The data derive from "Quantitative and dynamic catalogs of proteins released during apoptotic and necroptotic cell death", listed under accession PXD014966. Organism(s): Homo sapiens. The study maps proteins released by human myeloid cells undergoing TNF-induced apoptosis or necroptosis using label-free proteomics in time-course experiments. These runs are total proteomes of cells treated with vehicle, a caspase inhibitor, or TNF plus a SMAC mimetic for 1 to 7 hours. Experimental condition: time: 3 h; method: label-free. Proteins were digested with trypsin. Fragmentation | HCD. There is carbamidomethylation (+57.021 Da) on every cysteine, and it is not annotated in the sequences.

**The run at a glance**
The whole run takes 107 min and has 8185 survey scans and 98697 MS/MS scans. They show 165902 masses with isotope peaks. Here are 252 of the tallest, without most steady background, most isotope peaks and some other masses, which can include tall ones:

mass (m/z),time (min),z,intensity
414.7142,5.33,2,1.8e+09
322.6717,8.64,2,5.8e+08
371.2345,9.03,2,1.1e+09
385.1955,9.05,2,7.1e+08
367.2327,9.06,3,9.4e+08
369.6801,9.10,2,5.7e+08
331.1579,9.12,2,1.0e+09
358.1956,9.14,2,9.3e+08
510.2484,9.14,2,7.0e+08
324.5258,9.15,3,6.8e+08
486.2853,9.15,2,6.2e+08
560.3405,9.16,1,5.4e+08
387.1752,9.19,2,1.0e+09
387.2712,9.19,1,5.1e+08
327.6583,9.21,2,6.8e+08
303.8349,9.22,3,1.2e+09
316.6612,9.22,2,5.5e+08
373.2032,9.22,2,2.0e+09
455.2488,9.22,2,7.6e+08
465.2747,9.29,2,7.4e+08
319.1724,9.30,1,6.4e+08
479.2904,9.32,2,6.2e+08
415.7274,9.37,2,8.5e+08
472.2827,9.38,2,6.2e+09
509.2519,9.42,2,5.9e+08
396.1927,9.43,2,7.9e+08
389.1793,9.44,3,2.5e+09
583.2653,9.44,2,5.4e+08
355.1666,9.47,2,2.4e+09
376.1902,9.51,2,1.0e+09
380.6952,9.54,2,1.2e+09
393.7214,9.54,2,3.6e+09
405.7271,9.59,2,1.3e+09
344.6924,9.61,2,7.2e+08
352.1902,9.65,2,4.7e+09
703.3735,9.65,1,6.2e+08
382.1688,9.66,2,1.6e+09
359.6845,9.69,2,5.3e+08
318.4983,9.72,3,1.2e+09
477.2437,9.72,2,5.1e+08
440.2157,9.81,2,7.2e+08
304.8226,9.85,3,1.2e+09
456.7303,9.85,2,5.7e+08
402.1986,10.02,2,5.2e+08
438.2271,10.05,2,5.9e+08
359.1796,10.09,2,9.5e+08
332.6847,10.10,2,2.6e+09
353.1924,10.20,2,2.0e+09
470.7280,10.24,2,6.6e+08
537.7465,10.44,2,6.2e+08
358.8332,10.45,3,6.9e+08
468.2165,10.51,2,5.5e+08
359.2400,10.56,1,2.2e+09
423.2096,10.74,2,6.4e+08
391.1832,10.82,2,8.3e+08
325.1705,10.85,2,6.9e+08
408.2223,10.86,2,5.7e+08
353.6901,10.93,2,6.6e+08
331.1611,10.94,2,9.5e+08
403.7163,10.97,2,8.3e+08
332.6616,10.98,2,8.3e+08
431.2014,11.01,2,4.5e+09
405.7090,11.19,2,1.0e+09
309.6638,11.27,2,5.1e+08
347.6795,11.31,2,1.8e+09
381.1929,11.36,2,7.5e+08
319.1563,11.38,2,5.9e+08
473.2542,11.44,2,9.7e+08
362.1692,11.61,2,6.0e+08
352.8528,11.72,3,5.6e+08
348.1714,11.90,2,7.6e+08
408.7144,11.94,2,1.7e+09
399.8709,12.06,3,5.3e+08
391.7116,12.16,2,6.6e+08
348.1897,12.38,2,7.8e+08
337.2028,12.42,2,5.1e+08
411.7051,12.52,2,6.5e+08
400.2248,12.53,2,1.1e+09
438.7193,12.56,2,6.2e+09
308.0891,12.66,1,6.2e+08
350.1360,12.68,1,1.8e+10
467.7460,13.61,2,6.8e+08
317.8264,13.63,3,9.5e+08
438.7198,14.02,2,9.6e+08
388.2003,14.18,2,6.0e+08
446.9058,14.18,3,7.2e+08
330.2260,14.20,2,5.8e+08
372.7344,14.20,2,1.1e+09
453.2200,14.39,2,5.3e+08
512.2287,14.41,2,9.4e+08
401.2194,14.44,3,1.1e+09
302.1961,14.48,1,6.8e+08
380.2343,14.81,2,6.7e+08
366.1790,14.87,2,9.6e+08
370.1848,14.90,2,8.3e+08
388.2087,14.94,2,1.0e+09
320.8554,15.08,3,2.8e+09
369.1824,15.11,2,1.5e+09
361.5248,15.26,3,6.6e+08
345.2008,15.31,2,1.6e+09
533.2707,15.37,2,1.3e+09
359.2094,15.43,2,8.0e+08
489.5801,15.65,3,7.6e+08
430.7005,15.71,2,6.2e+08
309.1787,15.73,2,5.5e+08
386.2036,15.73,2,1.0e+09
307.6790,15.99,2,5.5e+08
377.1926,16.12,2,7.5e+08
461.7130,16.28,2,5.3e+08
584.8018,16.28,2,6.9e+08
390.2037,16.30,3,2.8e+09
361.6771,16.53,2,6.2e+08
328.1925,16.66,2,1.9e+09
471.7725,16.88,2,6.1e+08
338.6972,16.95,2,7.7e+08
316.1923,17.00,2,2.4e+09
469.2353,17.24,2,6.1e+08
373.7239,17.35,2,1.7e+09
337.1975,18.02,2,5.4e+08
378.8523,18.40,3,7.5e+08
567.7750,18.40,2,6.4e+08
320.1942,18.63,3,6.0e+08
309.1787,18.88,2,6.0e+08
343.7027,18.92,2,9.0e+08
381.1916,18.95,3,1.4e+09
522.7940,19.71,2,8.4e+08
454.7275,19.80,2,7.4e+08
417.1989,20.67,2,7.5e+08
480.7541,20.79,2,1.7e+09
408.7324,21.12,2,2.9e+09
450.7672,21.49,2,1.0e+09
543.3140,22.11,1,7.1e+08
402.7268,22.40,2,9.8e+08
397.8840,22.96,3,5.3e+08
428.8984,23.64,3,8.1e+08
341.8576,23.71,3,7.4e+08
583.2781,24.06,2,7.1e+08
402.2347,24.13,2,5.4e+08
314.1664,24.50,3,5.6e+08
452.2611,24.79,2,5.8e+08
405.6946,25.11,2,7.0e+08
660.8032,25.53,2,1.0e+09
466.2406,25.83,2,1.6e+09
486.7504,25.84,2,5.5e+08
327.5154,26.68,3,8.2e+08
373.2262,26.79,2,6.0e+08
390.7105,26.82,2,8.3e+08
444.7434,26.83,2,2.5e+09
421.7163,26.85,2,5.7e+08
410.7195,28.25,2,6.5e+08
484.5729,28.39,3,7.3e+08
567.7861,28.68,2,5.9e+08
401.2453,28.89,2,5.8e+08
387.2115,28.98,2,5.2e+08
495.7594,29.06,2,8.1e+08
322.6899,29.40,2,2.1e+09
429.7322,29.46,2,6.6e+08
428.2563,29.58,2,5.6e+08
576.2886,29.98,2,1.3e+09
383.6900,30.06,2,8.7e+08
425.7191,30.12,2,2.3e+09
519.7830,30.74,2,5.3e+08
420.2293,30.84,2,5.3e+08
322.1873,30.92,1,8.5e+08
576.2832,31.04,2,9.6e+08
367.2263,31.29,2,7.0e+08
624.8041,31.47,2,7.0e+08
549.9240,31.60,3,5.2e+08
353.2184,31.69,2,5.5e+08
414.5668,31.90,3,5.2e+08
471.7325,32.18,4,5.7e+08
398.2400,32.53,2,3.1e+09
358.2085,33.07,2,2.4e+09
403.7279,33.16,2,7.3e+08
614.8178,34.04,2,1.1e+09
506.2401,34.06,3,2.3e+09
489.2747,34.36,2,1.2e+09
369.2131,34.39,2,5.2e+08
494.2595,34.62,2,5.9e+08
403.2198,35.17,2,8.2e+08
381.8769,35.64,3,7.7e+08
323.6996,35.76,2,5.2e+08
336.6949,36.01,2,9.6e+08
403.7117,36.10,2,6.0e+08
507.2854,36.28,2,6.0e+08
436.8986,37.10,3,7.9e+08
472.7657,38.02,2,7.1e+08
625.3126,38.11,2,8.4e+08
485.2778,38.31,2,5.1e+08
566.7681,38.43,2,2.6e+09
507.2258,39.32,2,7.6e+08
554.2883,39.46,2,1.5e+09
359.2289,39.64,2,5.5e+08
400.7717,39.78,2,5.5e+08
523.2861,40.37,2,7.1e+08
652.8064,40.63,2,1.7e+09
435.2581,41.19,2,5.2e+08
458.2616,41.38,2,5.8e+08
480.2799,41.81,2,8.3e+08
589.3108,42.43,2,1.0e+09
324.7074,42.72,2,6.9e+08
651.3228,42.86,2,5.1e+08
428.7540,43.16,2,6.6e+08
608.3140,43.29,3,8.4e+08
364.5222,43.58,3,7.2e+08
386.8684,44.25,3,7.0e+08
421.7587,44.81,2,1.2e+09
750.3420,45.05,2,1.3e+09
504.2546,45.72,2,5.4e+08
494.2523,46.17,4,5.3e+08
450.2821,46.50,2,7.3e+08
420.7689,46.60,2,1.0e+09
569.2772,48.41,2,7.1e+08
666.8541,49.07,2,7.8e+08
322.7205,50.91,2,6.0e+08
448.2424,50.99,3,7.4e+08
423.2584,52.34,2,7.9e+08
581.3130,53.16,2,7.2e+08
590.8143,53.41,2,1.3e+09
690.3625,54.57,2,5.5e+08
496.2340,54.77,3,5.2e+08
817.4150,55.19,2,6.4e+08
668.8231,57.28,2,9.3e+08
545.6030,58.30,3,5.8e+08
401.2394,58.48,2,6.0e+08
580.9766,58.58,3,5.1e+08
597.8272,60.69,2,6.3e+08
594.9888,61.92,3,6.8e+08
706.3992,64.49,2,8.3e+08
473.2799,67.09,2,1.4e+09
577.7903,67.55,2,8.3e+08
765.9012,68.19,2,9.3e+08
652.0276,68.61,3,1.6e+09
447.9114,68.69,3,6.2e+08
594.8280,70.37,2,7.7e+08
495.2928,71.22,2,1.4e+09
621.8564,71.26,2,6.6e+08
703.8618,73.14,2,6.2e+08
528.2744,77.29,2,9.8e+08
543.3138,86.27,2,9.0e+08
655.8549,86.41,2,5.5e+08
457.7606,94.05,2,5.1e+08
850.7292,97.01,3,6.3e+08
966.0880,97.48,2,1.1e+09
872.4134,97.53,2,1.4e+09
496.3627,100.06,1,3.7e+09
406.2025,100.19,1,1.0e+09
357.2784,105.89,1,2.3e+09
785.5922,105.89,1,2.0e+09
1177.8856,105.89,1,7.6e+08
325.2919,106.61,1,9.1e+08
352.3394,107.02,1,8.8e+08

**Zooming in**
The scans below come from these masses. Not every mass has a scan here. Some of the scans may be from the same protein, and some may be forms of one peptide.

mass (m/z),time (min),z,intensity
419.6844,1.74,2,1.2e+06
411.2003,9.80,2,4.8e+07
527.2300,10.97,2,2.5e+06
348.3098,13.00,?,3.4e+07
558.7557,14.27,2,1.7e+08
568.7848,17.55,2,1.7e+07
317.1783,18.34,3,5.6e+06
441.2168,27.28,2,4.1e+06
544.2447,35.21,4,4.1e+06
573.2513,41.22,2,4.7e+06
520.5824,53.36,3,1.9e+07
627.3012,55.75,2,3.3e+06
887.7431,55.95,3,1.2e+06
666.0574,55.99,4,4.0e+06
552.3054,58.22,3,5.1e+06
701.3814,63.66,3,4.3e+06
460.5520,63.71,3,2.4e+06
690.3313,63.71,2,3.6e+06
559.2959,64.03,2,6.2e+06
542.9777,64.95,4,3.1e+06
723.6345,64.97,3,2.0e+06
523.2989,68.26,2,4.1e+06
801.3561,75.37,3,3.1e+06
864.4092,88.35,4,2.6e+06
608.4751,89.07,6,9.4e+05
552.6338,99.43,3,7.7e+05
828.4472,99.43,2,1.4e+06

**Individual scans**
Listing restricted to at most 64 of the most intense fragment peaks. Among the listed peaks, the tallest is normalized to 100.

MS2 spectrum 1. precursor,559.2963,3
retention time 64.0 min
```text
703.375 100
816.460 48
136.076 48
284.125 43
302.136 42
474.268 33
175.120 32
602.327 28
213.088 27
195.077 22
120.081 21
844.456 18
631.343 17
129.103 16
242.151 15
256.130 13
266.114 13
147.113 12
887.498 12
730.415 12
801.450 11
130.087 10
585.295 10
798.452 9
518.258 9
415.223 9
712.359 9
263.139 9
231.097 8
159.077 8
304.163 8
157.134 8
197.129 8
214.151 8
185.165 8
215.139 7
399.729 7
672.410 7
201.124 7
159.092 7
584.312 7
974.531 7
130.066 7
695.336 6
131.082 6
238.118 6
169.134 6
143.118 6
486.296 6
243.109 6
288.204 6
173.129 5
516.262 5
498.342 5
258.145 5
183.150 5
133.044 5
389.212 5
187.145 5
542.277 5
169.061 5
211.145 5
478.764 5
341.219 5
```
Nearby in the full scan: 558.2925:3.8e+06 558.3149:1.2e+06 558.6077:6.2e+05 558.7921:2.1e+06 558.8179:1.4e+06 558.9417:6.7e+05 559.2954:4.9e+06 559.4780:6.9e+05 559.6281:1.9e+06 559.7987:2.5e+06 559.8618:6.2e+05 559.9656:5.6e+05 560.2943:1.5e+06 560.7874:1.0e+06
Fragment ions: 147.113 -> y1 +K; 389.212 -> y3 +NQ; 518.258 -> y4 +E; 631.343 -> y5 +L; 730.415 -> y6 +V; 801.450 -> y7 +A; 242.151 -> b2 +LQ; 584.312 -> b5 +LDN; 712.359 -> b6 +Q; 129.103 -> y1-H2O; 130.087 -> y1-NH3; 258.145 -> y2-NH3; 695.336 -> b6-NH3; 136.076 -> immonium Y
Match: LQLDNQYAVLENQK
Confidence: 90%
From: Protein CDV3 homolog (CDV3, Q9UKY7)

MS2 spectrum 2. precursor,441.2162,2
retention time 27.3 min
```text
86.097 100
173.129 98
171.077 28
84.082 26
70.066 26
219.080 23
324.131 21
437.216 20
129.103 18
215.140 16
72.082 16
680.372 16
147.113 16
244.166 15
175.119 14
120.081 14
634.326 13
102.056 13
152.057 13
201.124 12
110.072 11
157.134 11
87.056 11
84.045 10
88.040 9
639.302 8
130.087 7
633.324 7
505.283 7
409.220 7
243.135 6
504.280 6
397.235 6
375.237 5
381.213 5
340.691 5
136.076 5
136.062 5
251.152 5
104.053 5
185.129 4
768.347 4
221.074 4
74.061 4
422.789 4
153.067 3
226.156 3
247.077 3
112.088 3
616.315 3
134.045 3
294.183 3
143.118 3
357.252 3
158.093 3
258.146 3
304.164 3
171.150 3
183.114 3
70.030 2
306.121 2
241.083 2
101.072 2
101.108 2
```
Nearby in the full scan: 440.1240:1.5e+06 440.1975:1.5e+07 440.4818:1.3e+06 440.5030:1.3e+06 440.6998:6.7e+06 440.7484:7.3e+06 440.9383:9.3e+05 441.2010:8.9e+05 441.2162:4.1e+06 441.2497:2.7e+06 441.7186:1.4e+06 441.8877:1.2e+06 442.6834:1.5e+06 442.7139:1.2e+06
Fragment ions: 147.113 -> y1 +K; 294.183 -> y2 +F; 381.213 -> y3 +S; 639.302 -> y5 +EE; 768.347 -> y6 +E; 243.135 -> b2 +LE; 129.103 -> y1-H2O; 130.087 -> y1-NH3; 215.140 -> a2; 84.045 -> immonium E-H2O; 84.082 -> immonium K-NH3; 86.097 -> immonium L/I; 101.108 -> immonium K; 102.056 -> immonium E; 120.081 -> immonium F
Match: LEEESFK
Confidence: 95%
From: Ras GTPase-activating protein 3 (RASA3, Q14644)

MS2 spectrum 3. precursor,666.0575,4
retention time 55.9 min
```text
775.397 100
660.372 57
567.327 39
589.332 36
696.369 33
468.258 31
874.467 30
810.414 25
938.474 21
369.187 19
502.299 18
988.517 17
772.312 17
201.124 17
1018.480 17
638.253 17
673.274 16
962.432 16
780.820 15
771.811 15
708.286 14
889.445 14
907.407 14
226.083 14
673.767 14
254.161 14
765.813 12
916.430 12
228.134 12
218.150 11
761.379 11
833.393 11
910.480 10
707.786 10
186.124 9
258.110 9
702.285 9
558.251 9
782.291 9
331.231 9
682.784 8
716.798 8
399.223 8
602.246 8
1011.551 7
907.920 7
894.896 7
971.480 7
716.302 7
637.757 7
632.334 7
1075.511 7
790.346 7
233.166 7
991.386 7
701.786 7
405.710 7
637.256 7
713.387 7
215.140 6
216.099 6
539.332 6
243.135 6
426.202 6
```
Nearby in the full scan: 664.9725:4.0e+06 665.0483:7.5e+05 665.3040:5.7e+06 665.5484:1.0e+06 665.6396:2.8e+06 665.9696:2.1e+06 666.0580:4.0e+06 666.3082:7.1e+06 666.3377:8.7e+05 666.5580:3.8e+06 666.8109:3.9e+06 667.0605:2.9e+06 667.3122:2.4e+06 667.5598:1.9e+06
Fragment ions: 218.150 -> y2 +AK; 331.231 -> y3 +L; 502.299 -> y5 +GN; 589.332 -> y6 +S; 660.372 -> y7 +A; 775.397 -> y8 +D; 874.467 -> y9 +V; 988.517 -> y10 +N; 254.161 -> b2 +RP; 369.187 -> b3 +D; 468.258 -> b4 +V; 567.327 -> b5 +V; 696.369 -> b6 +E; 810.414 -> b7 +N; 405.710 -> b7 2+; 938.474 -> b8 +Q; 637.757 -> b11 2+ +PD[Cation:Fe]A; 673.274 -> b12 2+ +A; 716.798 -> b13 2+ +S; 780.820 -> b14 2+ +Q; 201.124 -> y2-NH3; 971.480 -> y10-NH3; 707.786 -> b13-H2O 2+; 771.811 -> b14-H2O 2+; 772.312 -> b14-NH3 2+; 539.332 -> a5; 910.480 -> a8; 216.099 -> internal SQ; 228.134 -> internal LN; 708.286 -> b13-H2O 2+ iso1
Match: RPDVVENQPDAASQLNVDASGNLAK and an iron(III) ion in place of three protons (+52.911 Da), position not fixed by the fragments
Confidence: 90%
From: Methionine adenosyltransferase 2 subunit beta (MAT2B, Q9NZL9)

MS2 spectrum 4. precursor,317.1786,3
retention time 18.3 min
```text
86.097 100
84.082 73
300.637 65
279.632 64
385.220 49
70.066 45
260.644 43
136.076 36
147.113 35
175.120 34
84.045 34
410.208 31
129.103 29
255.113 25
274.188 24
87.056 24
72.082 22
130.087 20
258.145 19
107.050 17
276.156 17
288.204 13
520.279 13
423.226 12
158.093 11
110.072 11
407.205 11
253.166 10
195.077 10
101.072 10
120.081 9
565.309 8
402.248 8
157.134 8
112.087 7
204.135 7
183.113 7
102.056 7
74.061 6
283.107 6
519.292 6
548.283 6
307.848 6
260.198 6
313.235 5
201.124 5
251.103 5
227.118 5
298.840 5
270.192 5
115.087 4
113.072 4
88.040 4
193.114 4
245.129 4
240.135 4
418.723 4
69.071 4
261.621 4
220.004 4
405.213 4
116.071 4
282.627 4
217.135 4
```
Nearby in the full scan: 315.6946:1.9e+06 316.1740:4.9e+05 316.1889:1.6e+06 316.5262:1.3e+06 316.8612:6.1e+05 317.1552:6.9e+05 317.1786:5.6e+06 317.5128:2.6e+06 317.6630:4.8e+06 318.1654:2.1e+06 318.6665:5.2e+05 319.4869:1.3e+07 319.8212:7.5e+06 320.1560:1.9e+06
Fragment ions: 175.120 -> y1 +R; 274.188 -> y2 +V; 402.248 -> y3 +Q; 565.309 -> y4 +Y; 418.723 -> y6 2+ +RD; 270.192 -> b2 +LR; 385.220 -> b3 +D; 193.114 -> b3 2+; 548.283 -> b4 +Y; 158.093 -> y1-NH3; 410.208 -> y6-NH3 2+; 253.166 -> b2-NH3; 72.082 -> immonium V; 84.045 -> immonium Q-NH3; 86.097 -> immonium L/I; 88.040 -> immonium D; 101.072 -> immonium Q; 112.087 -> immonium R-NH3; 136.076 -> immonium Y
Match: LRDYQVR
Confidence: 99%
From: SWI/SNF-related matrix-associated actin-dependent regulator of chromatin subfamily A member 5 (SMARCA5, O60264)

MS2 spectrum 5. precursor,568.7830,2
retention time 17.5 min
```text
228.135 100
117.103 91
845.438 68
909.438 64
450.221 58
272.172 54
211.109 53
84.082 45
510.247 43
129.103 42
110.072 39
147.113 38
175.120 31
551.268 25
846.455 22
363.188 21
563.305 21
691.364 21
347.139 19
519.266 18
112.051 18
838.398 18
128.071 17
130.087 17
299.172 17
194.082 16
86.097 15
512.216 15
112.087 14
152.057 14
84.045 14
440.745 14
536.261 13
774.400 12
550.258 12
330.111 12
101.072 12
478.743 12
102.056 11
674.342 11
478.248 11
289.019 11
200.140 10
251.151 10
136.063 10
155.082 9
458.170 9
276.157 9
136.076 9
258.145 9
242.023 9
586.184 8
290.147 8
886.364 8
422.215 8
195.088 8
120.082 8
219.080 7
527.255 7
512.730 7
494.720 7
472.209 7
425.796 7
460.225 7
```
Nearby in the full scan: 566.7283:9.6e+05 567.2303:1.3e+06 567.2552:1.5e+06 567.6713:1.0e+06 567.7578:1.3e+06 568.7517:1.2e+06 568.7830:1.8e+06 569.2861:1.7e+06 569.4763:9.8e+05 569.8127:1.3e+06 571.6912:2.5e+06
Fragment ions: 147.113 -> y1 +K; 276.157 -> y2 +E; 363.188 -> y3 +S; 450.221 -> y4 +S; 563.305 -> y5 +I; 691.364 -> y6 +Q; 838.398 -> y7 +M[Oxidation]; 909.438 -> y8 +A; 228.135 -> b2 +VQ; 299.172 -> b3 +A; 129.103 -> y1-H2O; 130.087 -> y1-NH3; 258.145 -> y2-H2O; 674.342 -> y6-NH3; 774.400 -> y7-CH4SO; 845.438 -> y8-CH4SO; 510.247 -> y9-H2O 2+; 211.109 -> b2-NH3; 200.140 -> a2; 347.139 -> internal QAM[Oxidation]; 460.225 -> internal AM[Oxidation]QI; 84.045 -> immonium E-H2O; 84.082 -> immonium K-NH3; 86.097 -> immonium L/I; 101.072 -> immonium Q; 102.056 -> immonium E
Match: VQAM[Oxidation]QISSEK
Confidence: 99%
From: Protein CDV3 homolog (CDV3, Q9UKY7)

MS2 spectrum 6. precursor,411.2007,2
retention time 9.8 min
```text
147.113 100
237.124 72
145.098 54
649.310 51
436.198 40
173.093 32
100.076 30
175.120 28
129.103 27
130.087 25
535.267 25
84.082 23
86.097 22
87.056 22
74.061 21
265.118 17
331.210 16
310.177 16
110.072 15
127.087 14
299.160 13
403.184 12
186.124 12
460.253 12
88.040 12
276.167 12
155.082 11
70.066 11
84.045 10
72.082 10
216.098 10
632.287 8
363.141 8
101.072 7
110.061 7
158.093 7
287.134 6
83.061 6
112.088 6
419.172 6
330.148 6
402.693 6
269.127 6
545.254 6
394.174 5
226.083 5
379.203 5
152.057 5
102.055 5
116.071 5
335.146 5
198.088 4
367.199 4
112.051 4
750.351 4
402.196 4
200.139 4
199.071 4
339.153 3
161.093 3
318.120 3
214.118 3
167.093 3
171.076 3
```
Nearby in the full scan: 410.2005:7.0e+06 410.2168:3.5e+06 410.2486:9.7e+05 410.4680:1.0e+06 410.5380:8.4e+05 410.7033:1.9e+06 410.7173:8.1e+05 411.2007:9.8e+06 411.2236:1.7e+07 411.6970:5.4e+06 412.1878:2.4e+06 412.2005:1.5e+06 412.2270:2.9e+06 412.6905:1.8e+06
Fragment ions: 175.120 -> y1 +R; 276.167 -> y2 +T; 436.198 -> y3 +C; 535.267 -> y4 +V; 649.310 -> y5 +N; 750.351 -> y6 +T; 173.093 -> b2 +AT; 287.134 -> b3 +N; 158.093 -> y1-NH3; 419.172 -> y3-NH3; 632.287 -> y5-NH3; 155.082 -> b2-H2O; 269.127 -> b3-H2O; 145.098 -> a2; 402.196 -> precursor-H2O 2+; 72.082 -> immonium V; 74.061 -> immonium T; 87.056 -> immonium N; 112.088 -> immonium R-NH3
Match: ATNVCTR
Confidence: 99%
From: SWI/SNF-related matrix-associated actin-dependent regulator of chromatin subfamily A member 5 (SMARCA5, O60264)

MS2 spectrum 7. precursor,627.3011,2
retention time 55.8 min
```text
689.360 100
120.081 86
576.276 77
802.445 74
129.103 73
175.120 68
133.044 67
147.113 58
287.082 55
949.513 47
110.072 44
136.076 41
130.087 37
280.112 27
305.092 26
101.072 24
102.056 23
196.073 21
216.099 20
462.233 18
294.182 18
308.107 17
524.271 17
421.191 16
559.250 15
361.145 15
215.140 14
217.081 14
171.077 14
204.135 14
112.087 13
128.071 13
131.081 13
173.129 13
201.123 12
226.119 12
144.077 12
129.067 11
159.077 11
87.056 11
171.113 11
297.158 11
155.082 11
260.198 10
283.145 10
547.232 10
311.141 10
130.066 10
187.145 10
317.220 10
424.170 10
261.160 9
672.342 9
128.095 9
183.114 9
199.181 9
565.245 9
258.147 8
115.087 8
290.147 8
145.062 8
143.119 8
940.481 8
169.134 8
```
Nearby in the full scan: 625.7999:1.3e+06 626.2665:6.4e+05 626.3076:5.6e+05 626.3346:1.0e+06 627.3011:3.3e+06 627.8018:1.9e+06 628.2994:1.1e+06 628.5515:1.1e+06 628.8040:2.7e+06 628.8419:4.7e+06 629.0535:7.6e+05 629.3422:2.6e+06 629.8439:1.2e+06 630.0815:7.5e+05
Fragment ions: 175.120 -> y1 +R; 290.147 -> y2 +D; 462.233 -> y4 +TA; 576.276 -> y5 +N; 689.360 -> y6 +I; 802.445 -> y7 +L; 949.513 -> y8 +F; 145.062 -> b2 +GS; 305.092 -> b3 +C; 565.245 -> b5 +FL; 559.250 -> y5-NH3; 287.082 -> b3-H2O; 547.232 -> b5-H2O; 216.099 -> internal NT; 261.160 -> internal FL; 280.112 -> internal CF-CO; 308.107 -> internal CF; 421.191 -> internal CFL; 87.056 -> immonium N; 112.087 -> immonium R-NH3; 120.081 -> immonium F; 133.044 -> immonium C(cam)
Match: GSCFLINTADR
Confidence: 99%
From: Retinoblastoma-binding protein 5 (RBBP5, Q15291)

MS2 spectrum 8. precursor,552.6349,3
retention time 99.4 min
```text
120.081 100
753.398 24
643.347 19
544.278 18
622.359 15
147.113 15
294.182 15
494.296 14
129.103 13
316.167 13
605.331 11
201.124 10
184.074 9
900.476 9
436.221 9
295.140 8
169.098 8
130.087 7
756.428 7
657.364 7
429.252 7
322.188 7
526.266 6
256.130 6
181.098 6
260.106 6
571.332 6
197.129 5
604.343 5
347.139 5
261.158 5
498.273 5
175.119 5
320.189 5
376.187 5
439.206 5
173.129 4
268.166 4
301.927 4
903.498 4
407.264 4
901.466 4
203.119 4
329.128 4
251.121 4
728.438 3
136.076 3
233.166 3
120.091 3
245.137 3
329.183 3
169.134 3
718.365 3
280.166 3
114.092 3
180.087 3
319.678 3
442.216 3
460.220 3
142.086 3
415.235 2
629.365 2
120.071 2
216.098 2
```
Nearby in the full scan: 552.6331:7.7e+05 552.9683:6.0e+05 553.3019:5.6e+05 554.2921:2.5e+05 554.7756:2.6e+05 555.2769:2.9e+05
Fragment ions: 147.113 -> y1 +K; 294.182 -> y2 +F; 407.264 -> y3 +L; 494.296 -> y4 +S; 622.359 -> y5 +Q; 753.398 -> y6 +M; 900.476 -> y7 +F; 197.129 -> b2 +VP; 268.166 -> b3 +A; 415.235 -> b4 +F; 643.347 -> b6 +LD; 756.428 -> b7 +L; 903.498 -> b8 +F; 129.103 -> y1-H2O; 130.087 -> y1-NH3; 604.343 -> y5-H2O; 605.331 -> y5-NH3; 498.273 -> y8-H2O 2+; 169.134 -> a2; 728.438 -> a7; 169.098 -> internal PA; 173.129 -> internal SL-CO; 201.124 -> internal SL; 216.098 -> internal QS; 233.166 -> internal FL-CO; 260.106 -> internal MQ; 261.158 -> internal FL; 316.167 -> internal PAF; 329.128 -> internal MQS-H2O; 329.183 -> internal QSL; 347.139 -> internal MQS; 376.187 -> internal FLD; 429.252 -> internal PAFL; 460.220 -> internal MQSL; 544.278 -> internal PAFLD; 657.364 -> internal PAFLDL; 120.081 -> immonium F
Match: VPAFLDLFMQSLFK
Confidence: 99%
From: Negative elongation factor C/D (NELFCD, Q8IXH7)

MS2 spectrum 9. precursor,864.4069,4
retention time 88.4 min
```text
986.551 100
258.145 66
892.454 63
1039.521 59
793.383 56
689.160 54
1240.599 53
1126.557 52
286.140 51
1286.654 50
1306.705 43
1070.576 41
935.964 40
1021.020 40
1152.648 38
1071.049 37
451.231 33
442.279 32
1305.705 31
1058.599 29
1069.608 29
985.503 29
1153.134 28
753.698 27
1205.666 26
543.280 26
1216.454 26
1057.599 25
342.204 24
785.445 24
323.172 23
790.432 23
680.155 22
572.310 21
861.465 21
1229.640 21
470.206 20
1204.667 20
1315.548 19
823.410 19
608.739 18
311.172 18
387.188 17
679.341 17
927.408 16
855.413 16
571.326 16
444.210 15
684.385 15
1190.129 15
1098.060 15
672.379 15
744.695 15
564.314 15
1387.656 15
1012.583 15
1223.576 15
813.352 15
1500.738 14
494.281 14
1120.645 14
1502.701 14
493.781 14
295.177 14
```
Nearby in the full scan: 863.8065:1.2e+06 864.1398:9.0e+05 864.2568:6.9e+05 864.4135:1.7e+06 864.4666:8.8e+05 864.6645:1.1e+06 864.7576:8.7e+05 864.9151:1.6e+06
Fragment ions: 790.432 -> y6; 861.465 -> y7 +A; 892.454 -> y15 2+; 935.964 -> y16 2+ +S; 985.503 -> y17 2+ +V; 1021.020 -> y18 2+ +A; 1070.576 -> y19 2+ +V; 813.352 -> b7; 927.408 -> b8 +N; 1216.454 -> b10 +CE; 608.739 -> b10 2+; 1315.548 -> b11 +V
Match: ANEFHDVNCEVVAVSVDSHFSHLAW[Trp->Kynurenin]INTPR
Confidence: 35%
From: Thioredoxin-dependent peroxide reductase, mitochondrial (PRDX3, P30048), if the peptide is right

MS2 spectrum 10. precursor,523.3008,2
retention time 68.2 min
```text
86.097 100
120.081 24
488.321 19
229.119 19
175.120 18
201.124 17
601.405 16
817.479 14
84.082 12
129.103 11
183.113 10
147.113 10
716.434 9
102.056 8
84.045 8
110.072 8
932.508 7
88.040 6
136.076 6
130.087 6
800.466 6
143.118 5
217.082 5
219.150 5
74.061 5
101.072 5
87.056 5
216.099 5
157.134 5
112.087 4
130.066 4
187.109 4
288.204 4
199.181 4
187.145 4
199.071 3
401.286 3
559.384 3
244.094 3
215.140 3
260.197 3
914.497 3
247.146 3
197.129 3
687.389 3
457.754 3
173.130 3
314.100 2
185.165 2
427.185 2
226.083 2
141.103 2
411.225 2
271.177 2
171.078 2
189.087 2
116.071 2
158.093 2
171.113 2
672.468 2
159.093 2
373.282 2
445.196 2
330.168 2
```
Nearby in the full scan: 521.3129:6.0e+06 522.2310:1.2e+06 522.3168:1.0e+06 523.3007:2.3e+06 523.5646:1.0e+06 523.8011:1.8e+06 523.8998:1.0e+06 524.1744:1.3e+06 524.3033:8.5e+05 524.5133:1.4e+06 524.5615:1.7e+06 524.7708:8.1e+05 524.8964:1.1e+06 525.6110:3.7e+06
Fragment ions: 175.120 -> y1 +R; 288.204 -> y2 +I; 401.286 -> y3 +L; 488.321 -> y4 +S; 601.405 -> y5 +I; 716.434 -> y6 +D; 817.479 -> y7 +T; 932.508 -> y8 +D; 229.119 -> b2 +LD; 330.168 -> b3 +T; 445.196 -> b4 +D; 158.093 -> y1-NH3; 271.177 -> y2-NH3; 914.497 -> y8-H2O; 457.754 -> y8-H2O 2+; 427.185 -> b4-H2O; 201.124 -> a2; 189.087 -> internal DT-CO; 199.071 -> internal DT-H2O; 217.082 -> internal DT; 74.061 -> immonium T; 86.097 -> immonium L/I; 88.040 -> immonium D; 112.087 -> immonium R-NH3
Match: LDTDISLIR
Confidence: 99%
From: Negative elongation factor C/D (NELFCD, Q8IXH7)

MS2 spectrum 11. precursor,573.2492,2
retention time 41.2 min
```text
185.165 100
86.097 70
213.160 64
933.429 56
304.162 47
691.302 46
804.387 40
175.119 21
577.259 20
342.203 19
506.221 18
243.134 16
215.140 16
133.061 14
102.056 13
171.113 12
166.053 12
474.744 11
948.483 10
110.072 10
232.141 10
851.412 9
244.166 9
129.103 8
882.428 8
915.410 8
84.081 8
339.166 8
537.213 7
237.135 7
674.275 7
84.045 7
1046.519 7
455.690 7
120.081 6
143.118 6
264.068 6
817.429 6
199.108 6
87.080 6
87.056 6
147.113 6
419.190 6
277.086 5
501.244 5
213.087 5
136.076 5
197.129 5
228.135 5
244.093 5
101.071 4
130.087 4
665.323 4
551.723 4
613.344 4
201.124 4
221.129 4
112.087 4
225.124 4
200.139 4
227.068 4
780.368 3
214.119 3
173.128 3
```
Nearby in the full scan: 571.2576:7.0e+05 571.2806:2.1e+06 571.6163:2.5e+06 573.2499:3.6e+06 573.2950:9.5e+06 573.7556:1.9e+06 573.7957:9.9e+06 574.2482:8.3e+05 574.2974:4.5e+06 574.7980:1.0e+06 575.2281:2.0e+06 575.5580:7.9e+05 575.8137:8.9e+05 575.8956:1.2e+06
Fragment ions: -
Match: unknown

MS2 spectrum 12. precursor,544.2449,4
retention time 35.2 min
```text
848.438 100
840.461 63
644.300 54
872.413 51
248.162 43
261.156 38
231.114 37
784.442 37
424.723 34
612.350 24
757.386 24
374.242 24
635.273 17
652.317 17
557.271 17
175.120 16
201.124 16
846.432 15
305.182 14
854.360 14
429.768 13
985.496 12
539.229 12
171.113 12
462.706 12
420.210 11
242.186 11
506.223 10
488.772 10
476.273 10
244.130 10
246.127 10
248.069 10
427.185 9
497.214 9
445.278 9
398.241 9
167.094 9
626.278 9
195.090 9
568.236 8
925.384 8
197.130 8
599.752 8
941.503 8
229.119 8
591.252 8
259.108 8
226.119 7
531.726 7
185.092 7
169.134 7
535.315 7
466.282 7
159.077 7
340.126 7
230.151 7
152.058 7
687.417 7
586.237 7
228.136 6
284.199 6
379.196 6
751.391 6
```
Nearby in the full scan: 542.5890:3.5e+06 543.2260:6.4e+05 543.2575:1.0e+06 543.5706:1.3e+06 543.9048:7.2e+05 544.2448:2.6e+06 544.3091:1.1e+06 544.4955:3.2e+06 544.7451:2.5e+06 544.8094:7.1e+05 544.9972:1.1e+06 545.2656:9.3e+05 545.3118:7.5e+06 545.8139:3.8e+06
Fragment ions: 248.162 -> y2 +TK; 305.182 -> y3 +G; 420.210 -> y4 +D; 557.271 -> y5 +H; 644.300 -> y6 +S; 757.386 -> y7 +I; 379.196 -> y7 2+; 872.413 -> y8 +D; 985.496 -> y9 +I; 230.151 -> y2-H2O; 259.108 -> b2-NH3; 427.185 -> b8-H2O 2+; 925.384 -> b9-NH3; 462.706 -> b9-H2O 2+; 506.223 -> b10-H2O 2+; 586.237 -> b11-H2O 2+; 340.126 -> internal SHD
Match: QFQGHTDGASCIDISHDGTK
Confidence: 90%
From: Transducin-like enhancer protein 3 (TLE3, Q04726)

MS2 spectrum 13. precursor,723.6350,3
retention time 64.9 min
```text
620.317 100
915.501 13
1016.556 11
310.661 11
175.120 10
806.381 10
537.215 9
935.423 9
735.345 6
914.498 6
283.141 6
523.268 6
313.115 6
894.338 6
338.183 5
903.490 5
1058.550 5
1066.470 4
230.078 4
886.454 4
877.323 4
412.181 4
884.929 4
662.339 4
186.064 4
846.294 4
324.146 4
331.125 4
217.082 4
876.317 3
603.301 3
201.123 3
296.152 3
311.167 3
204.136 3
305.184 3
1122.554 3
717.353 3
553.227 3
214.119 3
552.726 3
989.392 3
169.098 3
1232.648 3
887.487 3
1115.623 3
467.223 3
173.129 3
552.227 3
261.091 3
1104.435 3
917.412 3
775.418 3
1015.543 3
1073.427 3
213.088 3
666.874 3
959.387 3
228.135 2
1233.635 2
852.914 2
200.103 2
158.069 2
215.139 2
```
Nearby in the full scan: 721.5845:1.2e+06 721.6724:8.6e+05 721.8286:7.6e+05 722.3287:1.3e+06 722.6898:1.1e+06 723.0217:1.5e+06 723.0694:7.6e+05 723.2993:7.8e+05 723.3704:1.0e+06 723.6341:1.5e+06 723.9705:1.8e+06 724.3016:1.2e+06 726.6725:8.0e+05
Fragment ions: 175.120 -> y1 +R; 338.183 -> y2 +Y; 523.268 -> y4 +GQ; 620.317 -> y5 +P; 310.661 -> y5 2+; 735.345 -> y6 +D; 806.381 -> y7 +A; 935.423 -> y8 +E; 1066.470 -> y9 +M; 217.082 -> b2 +SE; 467.223 -> b4 +LH; 989.392 -> b8; 552.227 -> b9 2+ +N; 917.412 -> y8-H2O; 213.088 -> internal DP; 228.135 -> internal NL; 261.091 -> internal ME; 283.141 -> internal PGQ; 552.726 -> b9 2+ iso1; 553.227 -> b9 2+ iso2
Match: SELHIENLNMEADPGQYR and an iron(III) ion in place of three protons (+52.911 Da), position not fixed by the fragments
Confidence: 90%
From: Basigin (BSG, P35613)

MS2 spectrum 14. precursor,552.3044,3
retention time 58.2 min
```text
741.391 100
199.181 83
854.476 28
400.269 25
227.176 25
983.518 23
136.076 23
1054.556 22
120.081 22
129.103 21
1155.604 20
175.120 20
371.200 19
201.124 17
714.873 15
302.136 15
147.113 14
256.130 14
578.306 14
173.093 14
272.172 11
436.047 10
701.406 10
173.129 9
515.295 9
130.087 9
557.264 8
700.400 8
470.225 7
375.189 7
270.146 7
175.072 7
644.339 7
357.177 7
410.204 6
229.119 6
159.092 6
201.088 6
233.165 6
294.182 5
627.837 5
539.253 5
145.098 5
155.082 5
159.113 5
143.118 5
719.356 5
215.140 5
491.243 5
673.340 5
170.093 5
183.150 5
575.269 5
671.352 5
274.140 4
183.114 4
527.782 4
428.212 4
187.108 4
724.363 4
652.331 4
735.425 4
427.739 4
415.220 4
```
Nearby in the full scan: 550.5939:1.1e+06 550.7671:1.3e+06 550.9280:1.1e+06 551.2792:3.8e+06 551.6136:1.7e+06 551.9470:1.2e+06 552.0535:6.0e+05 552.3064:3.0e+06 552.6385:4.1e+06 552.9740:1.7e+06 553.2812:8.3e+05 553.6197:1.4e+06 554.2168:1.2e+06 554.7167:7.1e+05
Fragment ions: 175.120 -> y1 +R; 272.172 -> y2 +P; 400.269 -> y3 +K; 515.295 -> y4 +D; 644.339 -> y5 +E; 741.391 -> y6 +P; 371.200 -> y6 2+; 854.476 -> y7 +L; 427.739 -> y7 2+; 983.518 -> y8 +E; 1054.556 -> y9 +A; 527.782 -> y9 2+; 1155.604 -> y10 +T; 578.306 -> y10 2+; 627.837 -> y11 2+ +V; 671.352 -> y12 2+ +S; 714.873 -> y13 2+ +S; 227.176 -> b2 +LL; 724.363 -> y6-NH3; 199.181 -> a2; 145.098 -> internal TA-CO; 155.082 -> internal TA-H2O; 159.113 -> internal SV-CO; 173.093 -> internal TA; 173.129 -> internal LS-CO; 175.072 -> internal SS; 183.114 -> internal LS-H2O; 187.108 -> internal SV; 201.088 -> internal AE; 201.124 -> internal LS; 256.130 -> internal SSV-H2O; 274.140 -> internal SSV; 302.136 -> internal TAE; 375.189 -> internal SSVT; 415.220 -> internal TAEL; 470.225 -> internal PEDK
Match: LLSSVTAELPEDKPR
Confidence: 99%
From: Queuine tRNA-ribosyltransferase accessory subunit 2 (QTRT2, Q9H974)

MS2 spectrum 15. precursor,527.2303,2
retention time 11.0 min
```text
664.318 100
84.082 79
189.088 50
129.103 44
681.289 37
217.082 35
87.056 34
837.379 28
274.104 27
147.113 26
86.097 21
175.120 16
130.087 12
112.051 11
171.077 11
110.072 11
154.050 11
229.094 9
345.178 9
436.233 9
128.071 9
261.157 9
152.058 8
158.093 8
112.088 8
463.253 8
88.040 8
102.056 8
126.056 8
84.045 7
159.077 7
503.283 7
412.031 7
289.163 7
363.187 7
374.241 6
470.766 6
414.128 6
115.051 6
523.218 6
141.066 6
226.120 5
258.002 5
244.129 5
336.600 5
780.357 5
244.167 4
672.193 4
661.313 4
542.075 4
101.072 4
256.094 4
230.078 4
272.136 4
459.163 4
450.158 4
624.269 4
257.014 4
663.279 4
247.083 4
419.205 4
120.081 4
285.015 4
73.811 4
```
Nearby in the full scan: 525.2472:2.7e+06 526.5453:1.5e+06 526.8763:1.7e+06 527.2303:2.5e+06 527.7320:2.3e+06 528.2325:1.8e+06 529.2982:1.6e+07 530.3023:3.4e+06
Fragment ions: 147.113 -> y1 +K; 363.187 -> y3 +SE; 523.218 -> y4 +C; 624.269 -> y5 +T; 681.289 -> y6 +G; 780.357 -> y7 +V; 837.379 -> y8 +G; 217.082 -> b2 +SE; 274.104 -> b3 +G; 129.103 -> y1-H2O; 130.087 -> y1-NH3; 345.178 -> y3-H2O; 663.279 -> y6-H2O; 256.094 -> b3-H2O; 189.088 -> a2; 84.045 -> immonium E-H2O; 84.082 -> immonium K-NH3; 102.056 -> immonium E
Match: SEGVGTCSEK
Confidence: 99%
From: Zinc finger protein 609 (ZNF609, O15014)

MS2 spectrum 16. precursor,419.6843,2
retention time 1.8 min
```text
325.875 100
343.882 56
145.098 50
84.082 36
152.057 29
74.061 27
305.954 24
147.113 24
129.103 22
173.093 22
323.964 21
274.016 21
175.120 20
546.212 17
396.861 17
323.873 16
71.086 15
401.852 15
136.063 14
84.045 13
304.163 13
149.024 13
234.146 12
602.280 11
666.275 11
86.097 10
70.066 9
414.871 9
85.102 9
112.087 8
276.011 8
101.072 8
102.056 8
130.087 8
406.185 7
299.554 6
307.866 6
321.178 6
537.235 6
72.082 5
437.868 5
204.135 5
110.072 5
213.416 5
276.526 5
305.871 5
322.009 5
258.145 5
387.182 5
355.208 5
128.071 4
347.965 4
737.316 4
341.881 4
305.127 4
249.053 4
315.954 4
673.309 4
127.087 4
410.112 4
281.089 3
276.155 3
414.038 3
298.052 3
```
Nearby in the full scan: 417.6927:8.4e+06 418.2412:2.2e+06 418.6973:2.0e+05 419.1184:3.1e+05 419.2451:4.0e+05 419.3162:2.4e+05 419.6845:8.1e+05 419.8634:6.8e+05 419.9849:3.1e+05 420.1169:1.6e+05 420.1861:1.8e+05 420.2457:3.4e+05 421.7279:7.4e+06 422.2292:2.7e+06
Fragment ions: 147.113 -> y1 +K; 276.155 -> y2 +E; 537.235 -> y4 +M[Oxidation]N; 666.275 -> y5 +E; 737.316 -> y6 +A; 173.093 -> b2 +TA; 129.103 -> y1-H2O; 130.087 -> y1-NH3; 258.145 -> y2-H2O; 602.280 -> y5-CH4SO; 74.061 -> a1; 145.098 -> a2; 84.045 -> immonium E-H2O; 84.082 -> immonium K-NH3; 102.056 -> immonium E
Match: TAEM[Oxidation]NEK
Confidence: 99%
From: SWI/SNF-related matrix-associated actin-dependent regulator of chromatin subfamily A member 5 (SMARCA5, O60264)

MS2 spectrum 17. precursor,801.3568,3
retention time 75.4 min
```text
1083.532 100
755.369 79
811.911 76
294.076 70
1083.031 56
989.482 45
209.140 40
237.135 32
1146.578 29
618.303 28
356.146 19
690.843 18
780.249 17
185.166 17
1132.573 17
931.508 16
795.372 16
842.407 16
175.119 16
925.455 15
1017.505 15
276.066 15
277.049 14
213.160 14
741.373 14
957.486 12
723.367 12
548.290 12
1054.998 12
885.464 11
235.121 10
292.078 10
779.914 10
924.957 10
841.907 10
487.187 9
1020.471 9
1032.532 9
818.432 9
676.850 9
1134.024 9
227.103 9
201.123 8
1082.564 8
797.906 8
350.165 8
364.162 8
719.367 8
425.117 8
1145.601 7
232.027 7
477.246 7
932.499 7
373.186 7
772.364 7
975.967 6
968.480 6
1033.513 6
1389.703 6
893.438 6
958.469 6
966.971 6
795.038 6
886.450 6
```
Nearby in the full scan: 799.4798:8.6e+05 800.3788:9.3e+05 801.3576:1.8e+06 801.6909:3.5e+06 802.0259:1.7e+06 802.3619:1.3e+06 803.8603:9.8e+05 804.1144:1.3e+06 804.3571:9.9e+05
Fragment ions: 294.076 -> y2 +CD; 425.117 -> y3 +M; 780.249 -> y6 +PEE; 618.303 -> b5; 885.464 -> b8 +PGI; 1032.532 -> b9 +F; 1146.578 -> b10 +N; 690.843 -> b12 2+ +PH; 755.369 -> b13 2+ +E; 811.911 -> b14 2+ +I; 924.957 -> b16 2+ +PE; 989.482 -> b17 2+ +E; 1054.998 -> b18 2+ +M; 276.066 -> y2-H2O; 356.146 -> internal PEE; 364.162 -> internal PHE; 477.246 -> internal PHEI; 487.187 -> internal PEEM; 925.455 -> b16 2+ iso1
Match: RQM[Oxidation]SVPGIFNPHEIPEEMCD
Confidence: 99%
From: Exportin-1 (XPO1, O14980)

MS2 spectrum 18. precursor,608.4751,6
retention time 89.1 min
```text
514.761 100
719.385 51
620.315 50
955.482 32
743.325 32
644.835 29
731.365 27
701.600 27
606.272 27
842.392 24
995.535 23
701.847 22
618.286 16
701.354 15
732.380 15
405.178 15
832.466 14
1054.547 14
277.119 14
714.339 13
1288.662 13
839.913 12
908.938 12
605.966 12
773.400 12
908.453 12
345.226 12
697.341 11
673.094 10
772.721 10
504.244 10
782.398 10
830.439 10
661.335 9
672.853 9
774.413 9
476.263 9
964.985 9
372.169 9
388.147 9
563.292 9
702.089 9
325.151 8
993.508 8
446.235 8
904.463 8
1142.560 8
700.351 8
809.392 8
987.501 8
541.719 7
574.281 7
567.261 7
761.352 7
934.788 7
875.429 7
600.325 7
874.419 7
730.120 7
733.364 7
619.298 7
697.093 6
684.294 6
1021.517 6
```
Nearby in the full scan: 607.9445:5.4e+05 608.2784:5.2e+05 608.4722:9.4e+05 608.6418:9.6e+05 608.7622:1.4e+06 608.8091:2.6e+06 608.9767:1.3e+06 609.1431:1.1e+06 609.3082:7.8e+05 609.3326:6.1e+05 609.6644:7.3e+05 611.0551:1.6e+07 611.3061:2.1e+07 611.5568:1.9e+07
Fragment ions: 446.235 -> y4; 606.272 -> y5 +C; 743.325 -> y6 +H; 372.169 -> y6 2+; 842.392 -> y7 +V; 955.482 -> y8 +I; 1054.547 -> y9 +V; 1288.662 -> y11 +PH; 644.835 -> y11 2+; 782.398 -> y13 2+ +FQ; 839.913 -> y14 2+ +D; 908.453 -> y15 2+ +H; 605.966 -> y15 3+; 964.985 -> y16 2+ +I; 1021.517 -> y17 2+ +I; 772.721 -> y19 3+ +HH; 934.788 -> y24 3+; 277.119 -> b2 +FE; 405.178 -> b3 +Q; 504.244 -> b4 +V; 618.286 -> b5 +N; 731.365 -> b6 +L; 700.351 -> y12-NH3 2+; 773.400 -> y13-H2O 2+; 388.147 -> b3-NH3; 714.339 -> b6-NH3; 1142.560 -> b10-H2O
Match: FEQVNLLDSNAVHHIIHDFQPHVIVHCAAER
Confidence: 99%
From: Methionine adenosyltransferase 2 subunit beta (MAT2B, Q9NZL9)

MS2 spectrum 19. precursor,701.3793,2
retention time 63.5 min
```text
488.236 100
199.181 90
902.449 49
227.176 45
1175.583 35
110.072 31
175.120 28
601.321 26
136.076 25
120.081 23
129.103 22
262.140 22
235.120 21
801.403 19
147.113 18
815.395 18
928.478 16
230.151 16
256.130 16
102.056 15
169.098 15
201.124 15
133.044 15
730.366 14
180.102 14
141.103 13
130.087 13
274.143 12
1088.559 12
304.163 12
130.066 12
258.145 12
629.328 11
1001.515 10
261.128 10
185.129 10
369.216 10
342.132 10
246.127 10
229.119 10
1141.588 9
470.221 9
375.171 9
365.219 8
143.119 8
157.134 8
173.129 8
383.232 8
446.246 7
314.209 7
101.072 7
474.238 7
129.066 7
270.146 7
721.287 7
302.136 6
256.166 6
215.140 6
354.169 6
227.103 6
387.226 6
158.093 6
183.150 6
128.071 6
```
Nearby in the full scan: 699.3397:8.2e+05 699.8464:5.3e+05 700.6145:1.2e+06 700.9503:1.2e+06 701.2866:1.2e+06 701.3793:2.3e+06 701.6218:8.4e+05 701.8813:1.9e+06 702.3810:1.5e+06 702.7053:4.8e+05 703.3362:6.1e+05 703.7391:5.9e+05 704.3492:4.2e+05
Against scan 14, the neutral mass is about 253.15 Da lighter. Shared peaks include scan 14's b2. Shifted by that mass: scan 14's y4 to 262.140 (y2 here), y6 to 488.236 (y4 here), y7 to 601.321 (y5 here), y8 to 730.366 (y6 here), y9 to 801.403 (y7 here).
Fragment ions: 147.113 -> y1 +K; 262.140 -> y2 +D; 488.236 -> y4 +PE; 601.321 -> y5 +L; 730.366 -> y6 +E; 801.403 -> y7 +A; 902.449 -> y8 +T; 1001.515 -> y9 +V; 1088.559 -> y10 +S; 1175.583 -> y11 +S; 227.176 -> b2 +LL; 314.209 -> b3 +S; 129.103 -> y1-H2O; 130.087 -> y1-NH3; 383.232 -> b4-H2O; 199.181 -> a2; 173.129 -> internal LS-CO; 201.124 -> internal LS; 227.103 -> internal PE; 256.130 -> internal SSV-H2O; 274.143 -> internal SSV; 302.136 -> internal TAE; 342.132 -> internal PED; 387.226 -> internal LSSV; 102.056 -> immonium E
Match: LLSSVTAELPEDK
Confidence: 99%
From: Queuine tRNA-ribosyltransferase accessory subunit 2 (QTRT2, Q9H974)

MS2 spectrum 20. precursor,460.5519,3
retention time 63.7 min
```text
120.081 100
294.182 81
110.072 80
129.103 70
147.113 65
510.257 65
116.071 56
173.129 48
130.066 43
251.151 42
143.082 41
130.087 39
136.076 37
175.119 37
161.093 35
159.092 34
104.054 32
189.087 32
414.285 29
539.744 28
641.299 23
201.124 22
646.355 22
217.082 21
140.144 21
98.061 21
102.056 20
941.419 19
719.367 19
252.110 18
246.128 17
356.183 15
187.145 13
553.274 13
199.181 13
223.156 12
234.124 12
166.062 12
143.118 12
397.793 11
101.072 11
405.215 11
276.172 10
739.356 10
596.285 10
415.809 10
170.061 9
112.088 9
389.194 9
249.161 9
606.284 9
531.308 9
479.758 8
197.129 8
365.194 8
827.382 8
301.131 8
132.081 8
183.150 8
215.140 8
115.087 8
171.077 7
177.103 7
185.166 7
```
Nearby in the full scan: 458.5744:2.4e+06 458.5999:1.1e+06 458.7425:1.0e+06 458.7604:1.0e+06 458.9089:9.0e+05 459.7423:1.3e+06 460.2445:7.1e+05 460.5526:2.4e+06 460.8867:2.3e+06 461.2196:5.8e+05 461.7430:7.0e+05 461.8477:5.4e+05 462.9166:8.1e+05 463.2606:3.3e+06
Fragment ions: 147.113 -> y1 +K; 294.182 -> y2 +F; 510.257 -> y4 +SE; 641.299 -> y5 +M; 827.382 -> y6 +W; 941.419 -> y7 +N; 539.744 -> y8 2+ +H; 596.285 -> y9 2+ +L; 189.087 -> b2 +ST; 553.274 -> b5 +LHN; 739.356 -> b6 +W; 129.103 -> y1-H2O; 130.087 -> y1-NH3; 276.172 -> y2-H2O; 405.215 -> y3-H2O; 171.077 -> b2-H2O; 161.093 -> a2; 187.145 -> internal TL-CO; 197.129 -> internal TL-H2O; 215.140 -> internal TL; 217.082 -> internal SE; 223.156 -> internal LH-CO; 251.151 -> internal LH; 252.110 -> internal HN; 301.131 -> internal NW; 365.194 -> internal LHN; 102.056 -> immonium E; 104.054 -> immonium M; 110.072 -> immonium H; 120.081 -> immonium F; 159.092 -> immonium W
Match: STLHNWMSEFK
Confidence: 99%
From: SWI/SNF-related matrix-associated actin-dependent regulator of chromatin subfamily A member 5 (SMARCA5, O60264)

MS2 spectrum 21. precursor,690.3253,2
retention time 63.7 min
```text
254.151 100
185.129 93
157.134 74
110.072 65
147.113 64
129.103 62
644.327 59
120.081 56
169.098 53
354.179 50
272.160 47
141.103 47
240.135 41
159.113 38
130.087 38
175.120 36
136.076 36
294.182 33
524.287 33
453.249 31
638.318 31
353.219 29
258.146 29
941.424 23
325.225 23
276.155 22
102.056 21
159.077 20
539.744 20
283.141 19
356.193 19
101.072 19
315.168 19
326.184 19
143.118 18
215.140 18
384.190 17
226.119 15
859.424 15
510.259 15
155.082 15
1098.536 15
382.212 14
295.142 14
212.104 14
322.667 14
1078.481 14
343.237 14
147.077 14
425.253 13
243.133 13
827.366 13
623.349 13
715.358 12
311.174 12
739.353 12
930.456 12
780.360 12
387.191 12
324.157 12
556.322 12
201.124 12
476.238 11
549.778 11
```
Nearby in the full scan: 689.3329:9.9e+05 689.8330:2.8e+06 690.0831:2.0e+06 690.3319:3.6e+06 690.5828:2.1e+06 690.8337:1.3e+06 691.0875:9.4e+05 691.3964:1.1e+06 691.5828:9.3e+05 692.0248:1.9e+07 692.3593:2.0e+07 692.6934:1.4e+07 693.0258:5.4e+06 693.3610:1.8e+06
Same neutral mass as scan 20, in a different charge state and at about the same time. The peaks in common include scan 20's b6, y1, y2, y4, y7 and y8 2+.
Fragment ions: 147.113 -> y1 +K; 294.182 -> y2 +F; 510.259 -> y4 +SE; 941.424 -> y7 +NWM; 1078.481 -> y8 +H; 539.744 -> y8 2+; 739.353 -> b6; 129.103 -> y1-H2O; 130.087 -> y1-NH3; 102.056 -> immonium E; 110.072 -> immonium H; 120.081 -> immonium F
Match: STLHNWMSEFK
Confidence: 99%
From: SWI/SNF-related matrix-associated actin-dependent regulator of chromatin subfamily A member 5 (SMARCA5, O60264)

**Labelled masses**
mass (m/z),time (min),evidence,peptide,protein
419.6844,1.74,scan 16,TAEM[Oxidation]NEK,SMARCA5
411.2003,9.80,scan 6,ATNVCTR,SMARCA5
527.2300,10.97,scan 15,SEGVGTCSEK,ZNF609
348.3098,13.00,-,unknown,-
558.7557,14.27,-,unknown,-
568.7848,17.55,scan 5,VQAM[Oxidation]QISSEK,CDV3
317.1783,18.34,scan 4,LRDYQVR,SMARCA5
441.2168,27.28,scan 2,LEEESFK,RASA3
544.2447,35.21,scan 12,QFQGHTDGASCIDISHDGTK,TLE3
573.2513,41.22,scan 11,unknown,-
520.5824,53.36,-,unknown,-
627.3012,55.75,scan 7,GSCFLINTADR,RBBP5
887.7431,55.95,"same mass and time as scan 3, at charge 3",RPDVVENQPDAASQLNVDASGNLAK with an iron(III) ion in place of three protons (+52.911 Da); the site is not settled,MAT2B
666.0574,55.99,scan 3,RPDVVENQPDAASQLNVDASGNLAK with an iron(III) ion in place of three protons (+52.911 Da); the site is not settled,MAT2B
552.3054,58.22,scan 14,LLSSVTAELPEDKPR,QTRT2
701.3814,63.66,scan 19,LLSSVTAELPEDK,QTRT2
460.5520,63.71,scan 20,STLHNWMSEFK,SMARCA5
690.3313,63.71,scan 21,STLHNWMSEFK,SMARCA5
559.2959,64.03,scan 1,LQLDNQYAVLENQK,CDV3
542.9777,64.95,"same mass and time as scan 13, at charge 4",SELHIENLNMEADPGQYR with an iron(III) ion in place of three protons (+52.911 Da) (unlocalised),BSG
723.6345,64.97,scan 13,"SELHIENLNMEADPGQYR, carrying an iron(III) ion in place of three protons (+52.911 Da) at an undetermined site",BSG
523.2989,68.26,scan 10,LDTDISLIR,NELFCD
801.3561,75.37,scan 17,RQM[Oxidation]SVPGIFNPHEIPEEMCD,XPO1
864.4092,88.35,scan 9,ANEFHDVNCEVVAVSVDSHFSHLAW[Trp->Kynurenin]INTPR (only a guess),"PRDX3, if the peptide is right"
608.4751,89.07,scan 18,FEQVNLLDSNAVHHIIHDFQPHVIVHCAAER,MAT2B
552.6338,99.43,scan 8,VPAFLDLFMQSLFK,NELFCD
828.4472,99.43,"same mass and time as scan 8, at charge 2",VPAFLDLFMQSLFK,NELFCD

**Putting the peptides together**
- Scans 1 and 5: 2 peptides of Protein CDV3 homolog (CDV3, Q9UKY7). These scans cover residues 100-109 and 238-251 of its 258 residues.
- Scans 3 and 18: 2 peptides of Methionine adenosyltransferase 2 subunit beta (MAT2B, Q9NZL9). These scans cover residues 67-122 of its 334 residues.
- Scans 4, 6, 16, 20 and 21: 4 peptides of SWI/SNF-related matrix-associated actin-dependent regulator of chromatin subfamily A member 5 (SMARCA5, O60264). These scans cover residues 161-167, 180-186, 239-249 and 685-691 of its 1052 residues.
- Scans 8 and 10: 2 peptides of Negative elongation factor C/D (NELFCD, Q8IXH7). These scans cover residues 330-343 and 523-531 of its 590 residues.
- Scans 14 and 19: 2 peptides of Queuine tRNA-ribosyltransferase accessory subunit 2 (QTRT2, Q9H974). These scans cover residues 235-249 of its 415 residues.